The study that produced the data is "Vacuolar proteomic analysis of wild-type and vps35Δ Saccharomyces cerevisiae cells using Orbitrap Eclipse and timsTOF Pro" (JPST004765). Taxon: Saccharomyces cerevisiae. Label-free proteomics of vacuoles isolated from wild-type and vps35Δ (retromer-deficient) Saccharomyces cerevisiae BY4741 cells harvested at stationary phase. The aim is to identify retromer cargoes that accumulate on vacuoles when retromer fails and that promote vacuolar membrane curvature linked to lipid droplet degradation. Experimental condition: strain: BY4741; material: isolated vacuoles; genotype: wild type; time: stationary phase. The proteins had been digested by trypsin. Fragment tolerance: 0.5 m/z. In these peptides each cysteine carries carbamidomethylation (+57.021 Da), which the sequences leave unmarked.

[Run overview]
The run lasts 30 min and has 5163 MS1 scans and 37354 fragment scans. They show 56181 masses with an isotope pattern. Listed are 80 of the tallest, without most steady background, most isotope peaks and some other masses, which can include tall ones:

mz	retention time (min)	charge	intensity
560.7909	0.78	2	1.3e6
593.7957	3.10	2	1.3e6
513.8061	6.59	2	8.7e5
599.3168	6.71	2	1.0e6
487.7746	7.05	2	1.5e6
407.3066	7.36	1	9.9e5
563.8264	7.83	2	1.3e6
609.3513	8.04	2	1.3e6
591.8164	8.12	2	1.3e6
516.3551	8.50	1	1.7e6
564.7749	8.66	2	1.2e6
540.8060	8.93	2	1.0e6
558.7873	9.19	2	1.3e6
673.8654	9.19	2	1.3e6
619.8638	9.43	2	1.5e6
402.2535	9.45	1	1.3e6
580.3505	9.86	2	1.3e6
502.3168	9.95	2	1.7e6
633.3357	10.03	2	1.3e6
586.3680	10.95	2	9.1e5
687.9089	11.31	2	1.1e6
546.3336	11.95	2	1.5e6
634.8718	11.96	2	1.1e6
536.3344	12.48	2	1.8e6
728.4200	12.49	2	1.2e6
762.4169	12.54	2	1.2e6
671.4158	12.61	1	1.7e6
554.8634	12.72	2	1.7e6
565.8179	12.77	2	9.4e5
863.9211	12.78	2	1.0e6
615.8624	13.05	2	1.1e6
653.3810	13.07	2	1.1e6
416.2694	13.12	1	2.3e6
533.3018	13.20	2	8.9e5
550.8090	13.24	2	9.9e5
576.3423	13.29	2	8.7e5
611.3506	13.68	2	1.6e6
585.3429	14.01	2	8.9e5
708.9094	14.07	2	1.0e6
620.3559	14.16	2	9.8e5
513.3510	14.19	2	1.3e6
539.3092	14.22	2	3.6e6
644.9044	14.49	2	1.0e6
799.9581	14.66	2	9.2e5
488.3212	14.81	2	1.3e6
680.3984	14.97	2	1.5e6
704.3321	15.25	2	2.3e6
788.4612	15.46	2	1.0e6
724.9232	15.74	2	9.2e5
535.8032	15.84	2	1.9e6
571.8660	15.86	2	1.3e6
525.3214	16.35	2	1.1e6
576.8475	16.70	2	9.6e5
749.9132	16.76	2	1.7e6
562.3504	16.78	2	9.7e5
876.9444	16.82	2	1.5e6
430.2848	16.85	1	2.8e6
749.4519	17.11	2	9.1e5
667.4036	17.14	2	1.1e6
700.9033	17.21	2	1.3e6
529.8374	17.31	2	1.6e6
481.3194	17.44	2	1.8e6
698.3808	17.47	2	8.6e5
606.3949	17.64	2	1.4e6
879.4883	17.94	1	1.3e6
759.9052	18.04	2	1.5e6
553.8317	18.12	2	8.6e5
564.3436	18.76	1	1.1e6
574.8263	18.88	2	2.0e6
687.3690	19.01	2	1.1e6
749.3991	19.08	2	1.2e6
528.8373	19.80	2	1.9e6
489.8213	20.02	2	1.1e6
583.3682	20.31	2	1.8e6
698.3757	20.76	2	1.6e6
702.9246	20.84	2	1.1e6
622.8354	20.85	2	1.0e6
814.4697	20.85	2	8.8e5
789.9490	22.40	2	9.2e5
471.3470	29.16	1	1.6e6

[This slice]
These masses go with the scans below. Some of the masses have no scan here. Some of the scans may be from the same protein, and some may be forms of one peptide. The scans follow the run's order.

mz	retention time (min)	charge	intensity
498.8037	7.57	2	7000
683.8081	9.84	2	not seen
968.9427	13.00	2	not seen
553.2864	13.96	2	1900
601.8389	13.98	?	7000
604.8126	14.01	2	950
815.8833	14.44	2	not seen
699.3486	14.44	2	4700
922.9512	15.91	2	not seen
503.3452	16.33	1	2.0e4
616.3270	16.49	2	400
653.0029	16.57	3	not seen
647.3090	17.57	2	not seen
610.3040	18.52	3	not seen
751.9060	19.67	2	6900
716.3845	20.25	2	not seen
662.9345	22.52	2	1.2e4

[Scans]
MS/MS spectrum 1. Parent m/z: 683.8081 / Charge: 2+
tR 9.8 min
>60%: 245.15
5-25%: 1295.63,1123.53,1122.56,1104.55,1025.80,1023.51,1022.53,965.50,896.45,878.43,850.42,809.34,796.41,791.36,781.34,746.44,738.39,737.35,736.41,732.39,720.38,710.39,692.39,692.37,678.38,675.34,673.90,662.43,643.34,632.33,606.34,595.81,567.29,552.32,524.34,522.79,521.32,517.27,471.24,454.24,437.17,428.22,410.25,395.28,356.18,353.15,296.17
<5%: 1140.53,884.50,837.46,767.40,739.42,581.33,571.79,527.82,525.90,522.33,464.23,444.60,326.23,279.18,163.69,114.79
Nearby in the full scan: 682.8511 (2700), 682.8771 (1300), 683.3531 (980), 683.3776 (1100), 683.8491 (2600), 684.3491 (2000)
Peak identities: 245.15: y2 | 471.24: y4 | 737.35: y6 | 850.42: y7 | 1022.53: y9 | 1295.63: y12 | 517.27: b6 | 767.40: b8 | 896.45: b9 | 1122.56: b11 | 356.18: y3-H2O | 454.24: y4-NH3 | 567.29: y10-H2O++ | 595.81: y11-H2O++ | 428.22: b5-H2O | 878.43: b9-H2O | 1104.55: b11-H2O | 965.50: a10
Best hit: ASGETAIHEPEPE (confidence 99%)

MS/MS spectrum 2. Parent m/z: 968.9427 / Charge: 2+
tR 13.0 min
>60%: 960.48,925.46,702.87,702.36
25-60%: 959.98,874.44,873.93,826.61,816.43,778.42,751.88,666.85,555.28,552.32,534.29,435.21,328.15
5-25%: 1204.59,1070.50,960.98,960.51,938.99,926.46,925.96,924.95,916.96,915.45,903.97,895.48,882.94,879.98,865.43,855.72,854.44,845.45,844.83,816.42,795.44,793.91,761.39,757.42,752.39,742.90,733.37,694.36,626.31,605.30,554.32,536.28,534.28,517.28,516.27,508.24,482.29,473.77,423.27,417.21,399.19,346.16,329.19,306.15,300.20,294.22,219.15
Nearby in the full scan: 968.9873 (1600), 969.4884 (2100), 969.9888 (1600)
Peak identities: 306.15: y3 | 435.21: y4 | 534.29: y5 | 605.30: y6 | 733.37: y7 | 826.61: y15++ | 882.94: y16++ | 423.27: b4 | 552.32: b5 | 778.42: b7 | 1204.59: b11 | 666.85: b12++ | 702.36: b13++ | 751.88: b14++ | 417.21: y4-H2O | 516.27: y5-H2O | 873.93: b16++ or y16-H2O++ | 959.98: prec-H2O++
Best hit: TAIHEPEPEAEQAVEDTA (confidence 99%)

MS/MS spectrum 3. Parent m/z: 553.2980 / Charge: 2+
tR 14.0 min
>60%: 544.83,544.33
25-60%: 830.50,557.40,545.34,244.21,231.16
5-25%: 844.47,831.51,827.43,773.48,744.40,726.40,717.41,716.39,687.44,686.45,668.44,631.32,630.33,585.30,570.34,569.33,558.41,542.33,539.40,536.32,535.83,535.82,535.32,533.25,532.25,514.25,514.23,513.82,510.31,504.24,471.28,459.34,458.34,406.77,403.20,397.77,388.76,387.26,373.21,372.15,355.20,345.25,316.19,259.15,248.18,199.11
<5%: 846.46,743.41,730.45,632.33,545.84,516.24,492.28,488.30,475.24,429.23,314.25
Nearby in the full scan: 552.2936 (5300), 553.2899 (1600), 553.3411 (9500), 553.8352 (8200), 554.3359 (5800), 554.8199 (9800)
Peak identities: 244.21: y2 | 345.25: y3 | 458.34: y4 | 557.40: y5 | 686.45: y6 | 773.48: y7 | 387.26: y7++ | 830.50: y8 | 539.40: y5-H2O | 668.44: y6-H2O | 259.15: b2-NH3 | 316.19: b3-NH3 | 403.20: b4-NH3 | 532.25: b5-NH3 | 630.33: b6-H2O | 631.32: b6-NH3 | 743.41: b7-H2O | 744.40: b7-NH3 | 844.47: b8-H2O | 248.18: a2 | 544.33: prec-H2O++ | 558.41: y5 13C | 632.33: b6-NH3 13C | 687.44: y6 13C | 831.51: y8 13C
Best hit: QFGSEVLTPK (confidence 99%)

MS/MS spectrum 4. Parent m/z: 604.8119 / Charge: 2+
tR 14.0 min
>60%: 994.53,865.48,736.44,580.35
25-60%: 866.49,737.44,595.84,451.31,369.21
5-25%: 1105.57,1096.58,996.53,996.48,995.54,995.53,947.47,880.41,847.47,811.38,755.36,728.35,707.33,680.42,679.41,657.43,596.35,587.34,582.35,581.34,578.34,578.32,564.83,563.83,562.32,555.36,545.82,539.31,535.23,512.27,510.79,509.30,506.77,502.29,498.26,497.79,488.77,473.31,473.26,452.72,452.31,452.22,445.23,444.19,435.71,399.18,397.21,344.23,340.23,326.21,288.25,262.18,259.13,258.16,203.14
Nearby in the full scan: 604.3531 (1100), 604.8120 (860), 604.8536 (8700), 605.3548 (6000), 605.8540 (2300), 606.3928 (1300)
Peak identities: 288.25: y2 | 451.31: y3 | 580.35: y4 | 679.41: y5 | 340.23: y5++ | 736.44: y6 | 865.48: y7 | 994.53: y8 | 497.79: y8++ | 344.23: b3 | 473.26: b4 | 562.32: y4-H2O | 847.47: y7-H2O | 488.77: y8-H2O++ | 539.31: y9-H2O++ | 326.21: b3-H2O | 512.27: b5-H2O | 502.29: a5 | 595.84: prec-H2O++ | 452.22: y3 13C | 581.34: y4 13C | 737.44: y6 13C | 866.49: y7 13C | 995.53: y8 13C
Best hit: LTEEGVEYLR (confidence 99%)

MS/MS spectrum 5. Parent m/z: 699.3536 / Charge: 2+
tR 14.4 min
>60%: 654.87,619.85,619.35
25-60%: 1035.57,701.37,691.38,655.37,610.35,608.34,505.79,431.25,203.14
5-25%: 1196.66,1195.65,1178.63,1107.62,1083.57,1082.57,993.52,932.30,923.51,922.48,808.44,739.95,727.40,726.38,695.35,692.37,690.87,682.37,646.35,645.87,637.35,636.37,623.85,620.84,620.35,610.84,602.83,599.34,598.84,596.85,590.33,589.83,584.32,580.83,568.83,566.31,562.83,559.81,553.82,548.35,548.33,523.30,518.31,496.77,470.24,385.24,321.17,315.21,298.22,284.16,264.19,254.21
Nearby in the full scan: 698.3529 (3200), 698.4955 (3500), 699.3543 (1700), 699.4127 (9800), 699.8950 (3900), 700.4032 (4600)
Peak identities: 726.38: y7 | 1082.57: y10 | 1195.65: y11 | 203.14: b2 | 431.25: b4 | 923.51: b8 | 619.35: b11++ | 654.87: b12++ | 1178.63: y11-NH3 | 298.22: b3-H2O | 993.52: b9-NH3 | 1196.66: y11 13C
Best hit: TTIDQLHNSLNAA (confidence 99%)

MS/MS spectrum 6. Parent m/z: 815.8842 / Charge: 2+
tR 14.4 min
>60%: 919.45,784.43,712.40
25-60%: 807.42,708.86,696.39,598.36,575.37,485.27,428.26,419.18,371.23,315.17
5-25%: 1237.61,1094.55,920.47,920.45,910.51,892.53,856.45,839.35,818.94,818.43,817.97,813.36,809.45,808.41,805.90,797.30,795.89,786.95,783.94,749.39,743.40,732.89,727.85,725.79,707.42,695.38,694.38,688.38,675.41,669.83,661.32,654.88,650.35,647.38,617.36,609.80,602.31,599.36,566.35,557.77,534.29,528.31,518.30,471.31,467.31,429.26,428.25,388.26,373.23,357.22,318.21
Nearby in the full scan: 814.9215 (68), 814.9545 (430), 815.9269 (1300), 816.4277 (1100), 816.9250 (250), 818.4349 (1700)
Peak identities: 919.45: y8 | 602.31: y11++ | 315.17: b3 | 428.26: b4 | 485.27: b5 | 598.36: b6 | 712.40: b7 | 467.31: b5-H2O | 695.38: b7-NH3 | 694.38: b7-H2O or y13++ | 599.36: b6 13C | 920.45: y8 13C
Best hit: NEALGLNPPHGLDM[+15.9949]H (confidence 98%)

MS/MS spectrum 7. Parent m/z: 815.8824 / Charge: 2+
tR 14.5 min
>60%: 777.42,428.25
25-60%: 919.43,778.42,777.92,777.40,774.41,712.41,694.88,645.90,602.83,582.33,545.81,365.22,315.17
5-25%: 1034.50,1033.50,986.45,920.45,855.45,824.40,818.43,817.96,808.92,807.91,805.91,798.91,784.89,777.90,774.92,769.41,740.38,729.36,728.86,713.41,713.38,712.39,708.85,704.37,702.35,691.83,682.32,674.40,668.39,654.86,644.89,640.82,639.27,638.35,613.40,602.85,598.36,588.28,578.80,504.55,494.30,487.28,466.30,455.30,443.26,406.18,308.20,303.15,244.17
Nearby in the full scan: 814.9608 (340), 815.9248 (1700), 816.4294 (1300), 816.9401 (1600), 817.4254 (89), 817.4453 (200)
Same precursor as scan 6 and at about the same time. The peaks in common include that scan's b3, b4, b6, b7 and y8.
Peak identities: 303.15: y2 | 588.28: y5 | 919.43: y8 | 1033.50: y9 | 244.17: b2 | 315.17: b3 | 428.25: b4 | 598.36: b6 | 712.41: b7 | 713.38: b7 13C | 920.45: y8 13C | 1034.50: y9 13C
Best hit: NEALGLNPPHGLDM[+15.9949]H (confidence 98%)

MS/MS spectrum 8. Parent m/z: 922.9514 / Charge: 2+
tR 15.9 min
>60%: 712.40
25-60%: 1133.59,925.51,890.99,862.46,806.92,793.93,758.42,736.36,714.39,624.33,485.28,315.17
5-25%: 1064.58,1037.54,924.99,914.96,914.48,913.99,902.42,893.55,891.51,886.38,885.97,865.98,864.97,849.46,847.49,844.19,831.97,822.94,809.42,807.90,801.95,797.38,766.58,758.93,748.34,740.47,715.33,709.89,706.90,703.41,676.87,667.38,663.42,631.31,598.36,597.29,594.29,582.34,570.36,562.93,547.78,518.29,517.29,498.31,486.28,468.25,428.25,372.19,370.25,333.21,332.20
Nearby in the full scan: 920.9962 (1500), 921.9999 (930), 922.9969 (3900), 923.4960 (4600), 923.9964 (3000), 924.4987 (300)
Compared with scan 6, the neutral mass is about 214.13 Da heavier. Shared peaks include scan 6's b3, b4, b5, b6 and b7. Shifted by that mass: that scan's y8 to 1133.59 (y10 here).
Peak identities: 370.25: y3 | 517.29: y4 | 1133.59: y10 | 624.33: y11++ | 865.98: y16++ | 315.17: b3 | 428.25: b4 | 485.28: b5 | 598.36: b6 | 712.40: b7 | 809.42: b8 | 806.92: b15++ | 468.25: b5-NH3 | 570.36: a6 | 913.99: prec-H2O++ | 486.28: b5 13C
Best hit: NEALGLNPPHGLDM[+15.9949]HIT (confidence 99%)

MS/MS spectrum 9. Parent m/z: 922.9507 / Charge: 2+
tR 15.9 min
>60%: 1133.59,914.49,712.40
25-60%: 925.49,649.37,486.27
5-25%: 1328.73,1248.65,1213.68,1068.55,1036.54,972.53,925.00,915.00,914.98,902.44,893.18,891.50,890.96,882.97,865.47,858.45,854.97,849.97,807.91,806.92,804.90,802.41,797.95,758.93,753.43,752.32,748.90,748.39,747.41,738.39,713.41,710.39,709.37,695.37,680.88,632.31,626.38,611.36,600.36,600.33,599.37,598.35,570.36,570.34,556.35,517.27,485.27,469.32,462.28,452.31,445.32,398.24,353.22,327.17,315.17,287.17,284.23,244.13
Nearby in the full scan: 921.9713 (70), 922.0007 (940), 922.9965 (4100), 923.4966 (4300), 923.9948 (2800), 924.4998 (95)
The same precursor as scan 8 and at about the same time. Recurring here: that scan's b3, b5, b6, b7, y4 and y10.
Peak identities: 517.27: y4 | 632.31: y5 | 802.41: y7 | 1036.54: y9 | 1133.59: y10 | 680.88: y12++ | 709.37: y13++ | 244.13: b2 | 315.17: b3 | 485.27: b5 | 598.35: b6 | 712.40: b7 | 1213.68: b12 | 1328.73: b13 | 695.37: b7-NH3 | 287.17: a3 | 570.34: a6 | 713.41: b7 13C
Best hit: NEALGLNPPHGLDM[+15.9949]HIT (confidence 99%)

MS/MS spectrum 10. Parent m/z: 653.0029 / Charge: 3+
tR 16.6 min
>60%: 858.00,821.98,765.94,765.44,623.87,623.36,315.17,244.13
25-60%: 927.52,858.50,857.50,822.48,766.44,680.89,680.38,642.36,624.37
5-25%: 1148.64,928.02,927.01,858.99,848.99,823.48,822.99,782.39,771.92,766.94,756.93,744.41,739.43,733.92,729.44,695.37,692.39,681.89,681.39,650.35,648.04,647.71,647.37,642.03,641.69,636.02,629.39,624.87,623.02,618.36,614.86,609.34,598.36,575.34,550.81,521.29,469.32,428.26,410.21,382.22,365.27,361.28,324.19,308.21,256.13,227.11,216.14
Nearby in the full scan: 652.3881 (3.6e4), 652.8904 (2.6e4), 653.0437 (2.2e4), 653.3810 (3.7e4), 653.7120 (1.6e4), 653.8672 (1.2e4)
Compared with scan 8, the neutral mass is about 112.10 Da heavier. Shared peaks include scan 8's b3, b4 and b6. Moved by the same mass, divided by the ion's charge: scan 8's y4 to 629.39 (y5 here), y11++ to 680.38 (y12++ here).
Peak identities: 361.28: y3 | 629.39: y5 | 744.41: y6 | 857.50: y7 | 1148.64: y10 | 623.36: y11++ | 680.38: y12++ | 765.44: y14++ | 821.98: y15++ | 244.13: b2 | 315.17: b3 | 428.26: b4 | 598.36: b6 | 550.81: b11++ | 227.11: b2-NH3 | 695.37: b7-NH3 | 216.14: a2 | 647.37: prec-H2O+++
Best hit: NEALGLNPPHGLDMHITK (confidence 99%)

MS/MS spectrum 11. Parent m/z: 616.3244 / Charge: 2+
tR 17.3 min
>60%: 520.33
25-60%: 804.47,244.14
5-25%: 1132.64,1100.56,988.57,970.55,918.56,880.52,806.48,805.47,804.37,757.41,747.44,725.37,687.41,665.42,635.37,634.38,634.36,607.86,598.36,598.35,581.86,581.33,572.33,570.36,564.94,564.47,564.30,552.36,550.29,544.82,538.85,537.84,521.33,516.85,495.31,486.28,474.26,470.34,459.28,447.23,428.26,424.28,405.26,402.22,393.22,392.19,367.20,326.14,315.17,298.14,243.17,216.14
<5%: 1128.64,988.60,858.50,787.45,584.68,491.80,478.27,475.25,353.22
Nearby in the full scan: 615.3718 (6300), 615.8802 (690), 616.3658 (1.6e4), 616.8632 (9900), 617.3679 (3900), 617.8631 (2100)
Against scan 10, this peptide measures about 725.35 Da lighter. Recurring here: that scan's b2, b3, b4 and b6. Moved by the same mass, divided by the ion's charge: scan 10's y15++ to 459.28 (y9++ here).
Peak identities: 326.14: y3 | 520.33: y5 | 634.38: y6 | 747.44: y7 | 804.47: y8 | 459.28: y9++ | 988.57: y10 | 244.14: b2 | 315.17: b3 | 428.26: b4 | 598.35: b6 | 1100.56: b11 | 405.26: y4-H2O | 787.45: y8-NH3 | 970.55: y10-H2O | 298.14: b3-NH3 | 581.33: b6-NH3 | 216.14: a2 | 570.36: a6 | 521.33: y5 13C | 805.47: y8 13C
Best hit: NEALGLNPPHGL (confidence 99%)

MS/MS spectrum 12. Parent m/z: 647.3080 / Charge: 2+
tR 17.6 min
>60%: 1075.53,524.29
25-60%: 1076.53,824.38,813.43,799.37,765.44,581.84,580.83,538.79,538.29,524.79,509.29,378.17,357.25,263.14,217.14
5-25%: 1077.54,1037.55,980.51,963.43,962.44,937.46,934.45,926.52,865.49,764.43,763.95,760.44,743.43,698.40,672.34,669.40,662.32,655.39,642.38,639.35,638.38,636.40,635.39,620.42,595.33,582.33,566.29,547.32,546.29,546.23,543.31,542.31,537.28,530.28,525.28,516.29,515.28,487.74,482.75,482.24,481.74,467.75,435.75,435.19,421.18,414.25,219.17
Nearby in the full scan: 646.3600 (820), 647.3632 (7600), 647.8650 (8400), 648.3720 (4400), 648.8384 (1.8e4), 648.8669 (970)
Peak identities: 219.17: y2 | 760.44: y6 | 263.14: b2 | 378.17: b3 | 435.19: b4 | 662.32: b6 | 799.37: b7 | 962.44: b8 | 1075.53: b9 | 538.29: b9++ | 743.43: y6-NH3 | 638.38: prec-H2O++ | 963.43: b8 13C | 1076.53: b9 13C
Best hit: FDDGVQHYLIS (confidence 99%)

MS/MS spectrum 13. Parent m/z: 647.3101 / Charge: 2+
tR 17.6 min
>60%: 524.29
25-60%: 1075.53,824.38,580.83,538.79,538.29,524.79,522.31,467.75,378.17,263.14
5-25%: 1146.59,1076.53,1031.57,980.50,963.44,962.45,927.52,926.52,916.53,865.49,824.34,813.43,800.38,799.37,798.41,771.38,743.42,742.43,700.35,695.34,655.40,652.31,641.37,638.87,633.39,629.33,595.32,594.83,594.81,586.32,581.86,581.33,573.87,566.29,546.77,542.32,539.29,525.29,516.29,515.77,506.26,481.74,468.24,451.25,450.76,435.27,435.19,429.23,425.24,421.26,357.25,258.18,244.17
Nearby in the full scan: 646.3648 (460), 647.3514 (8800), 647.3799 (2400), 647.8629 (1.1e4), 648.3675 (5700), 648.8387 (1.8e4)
The same precursor as scan 12 and at about the same time. Shared peaks include that scan's b2, b3, b4, b7, b8, b9 and b9++.
Peak identities: 916.53: y8 | 1031.57: y9 | 1146.59: y10 | 573.87: y10++ | 263.14: b2 | 378.17: b3 | 435.19: b4 | 799.37: b7 | 962.45: b8 | 1075.53: b9 | 538.29: b9++ | 594.83: b10++ | 742.43: y6-H2O | 743.42: y6-NH3 | 506.26: a5 | 771.38: a7 | 516.29: b5-H2O or y9++ | 1076.53: b9 13C
Best hit: FDDGVQHYLIS (confidence 99%)

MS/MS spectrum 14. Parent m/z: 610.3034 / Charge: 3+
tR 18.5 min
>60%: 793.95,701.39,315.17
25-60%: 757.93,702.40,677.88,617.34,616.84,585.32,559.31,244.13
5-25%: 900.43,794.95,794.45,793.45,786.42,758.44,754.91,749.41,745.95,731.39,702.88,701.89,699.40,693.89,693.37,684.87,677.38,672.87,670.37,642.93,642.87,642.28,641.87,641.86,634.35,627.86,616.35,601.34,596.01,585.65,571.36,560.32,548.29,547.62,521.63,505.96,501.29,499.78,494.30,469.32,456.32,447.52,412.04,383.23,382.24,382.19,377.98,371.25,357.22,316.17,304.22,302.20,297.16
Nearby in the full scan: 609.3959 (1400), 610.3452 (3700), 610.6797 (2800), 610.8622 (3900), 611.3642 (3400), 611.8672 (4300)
Relative to scan 9, the neutral mass is about 16.00 Da lighter. Shared peaks include scan 9's b2 and b3. Shifted by that mass, divided by the ion's charge: scan 9's y4 to 501.29, y7 to 786.42, y12++ to 672.87, y13++ to 701.39.
Peak identities: 501.29: y4 | 786.42: y7 | 559.31: y10++ | 672.87: y12++ | 701.39: y13++ | 757.93: y14++ | 793.45: y15++ | 244.13: b2 | 315.17: b3 | 297.16: b3-H2O | 616.35: y5 or y11++
Best hit: NEALGLNPPHGLDMHIT (confidence 99%)

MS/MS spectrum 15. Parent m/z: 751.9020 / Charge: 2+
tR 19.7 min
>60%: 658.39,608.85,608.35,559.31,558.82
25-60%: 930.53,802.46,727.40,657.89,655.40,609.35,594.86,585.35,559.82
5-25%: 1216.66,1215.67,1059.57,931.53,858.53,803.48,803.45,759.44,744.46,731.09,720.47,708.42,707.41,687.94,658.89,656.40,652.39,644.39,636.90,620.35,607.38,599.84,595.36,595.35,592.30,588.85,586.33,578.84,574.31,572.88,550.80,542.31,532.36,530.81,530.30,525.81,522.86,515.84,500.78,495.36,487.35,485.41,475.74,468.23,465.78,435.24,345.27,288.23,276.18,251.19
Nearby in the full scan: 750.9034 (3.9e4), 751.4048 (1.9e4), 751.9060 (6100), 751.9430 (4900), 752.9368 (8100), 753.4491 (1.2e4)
Peak identities: 288.23: y3 | 251.19: b2 | 542.31: b4 | 655.40: b5 | 802.46: b6 | 930.53: b7 | 1059.57: b8 | 558.82: b9++ | 1215.67: b10 | 608.35: b10++ | 657.89: b11++ | 803.45: b6 13C | 931.53: b7 13C
Best hit: IHQYLFQEGVVVA (confidence 99%)

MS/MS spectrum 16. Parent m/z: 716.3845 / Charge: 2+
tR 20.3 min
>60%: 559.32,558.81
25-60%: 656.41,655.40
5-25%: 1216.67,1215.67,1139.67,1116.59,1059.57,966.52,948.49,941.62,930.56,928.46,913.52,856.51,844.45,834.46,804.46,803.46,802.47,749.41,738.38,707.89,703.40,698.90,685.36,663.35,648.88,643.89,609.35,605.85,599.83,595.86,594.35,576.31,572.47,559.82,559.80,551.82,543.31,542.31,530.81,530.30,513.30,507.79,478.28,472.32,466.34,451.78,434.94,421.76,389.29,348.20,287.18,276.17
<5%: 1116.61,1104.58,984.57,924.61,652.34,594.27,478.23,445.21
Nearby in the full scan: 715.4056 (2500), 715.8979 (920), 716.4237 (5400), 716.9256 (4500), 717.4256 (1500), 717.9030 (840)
Against scan 15, this peptide measures about 71.04 Da lighter. Recurring here: that scan's b4, b5, b6, b7, b8, b9++ and b10.
Peak identities: 542.31: b4 | 655.40: b5 | 802.47: b6 | 930.56: b7 | 1059.57: b8 | 530.30: b8++ | 1116.59: b9 | 558.81: b9++ | 1215.67: b10 | 913.52: b7-NH3 | 1216.67: b10 13C
Best hit: IHQYLFQEGVVV (confidence 99%)

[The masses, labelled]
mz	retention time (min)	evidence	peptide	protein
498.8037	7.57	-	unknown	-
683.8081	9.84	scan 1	ASGETAIHEPEPE	HSP30
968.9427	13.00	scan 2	TAIHEPEPEAEQAVEDTA	HSP30
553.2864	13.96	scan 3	QFGSEVLTPK	VAN1
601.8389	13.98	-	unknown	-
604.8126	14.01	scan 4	LTEEGVEYLR	RPS10A (or a close relative)
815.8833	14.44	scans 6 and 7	NEALGLNPPHGLDM[+15.9949]H	HSP30
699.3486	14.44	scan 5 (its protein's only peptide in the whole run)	TTIDQLHNSLNAA	HSE1 (rests on one peptide)
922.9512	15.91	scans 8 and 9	NEALGLNPPHGLDM[+15.9949]HIT	HSP30
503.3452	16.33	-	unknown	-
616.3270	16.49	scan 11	NEALGLNPPHGL	HSP30
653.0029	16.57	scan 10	NEALGLNPPHGLDMHITK	HSP30
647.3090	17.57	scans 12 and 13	FDDGVQHYLIS	VAN1
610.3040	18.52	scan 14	NEALGLNPPHGLDMHIT	HSP30
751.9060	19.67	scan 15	IHQYLFQEGVVVA	RPS10A (or a close relative)
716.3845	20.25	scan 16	IHQYLFQEGVVV	RPS10A (or a close relative)
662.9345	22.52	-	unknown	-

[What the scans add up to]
- Scans 1, 2, 6, 7, 8, 9, 10, 11 and 14: 6 peptides of 30 kDa heat shock protein (HSP30, P25619). These scans cover residues 12-29 and 311-332 of its 332 residues.
- Scans 3, 12 and 13: 2 peptides of Mannan polymerase I complex VAN1 subunit (VAN1, P23642). These scans cover residues 135-155 of its 535 residues.
- Scans 4, 15 and 16: 3 peptides of Small ribosomal subunit protein eS10A (RPS10A, Q08745). These scans cover residues 11-23 and 68-77 of its 105 residues. Each could also come from a close relative.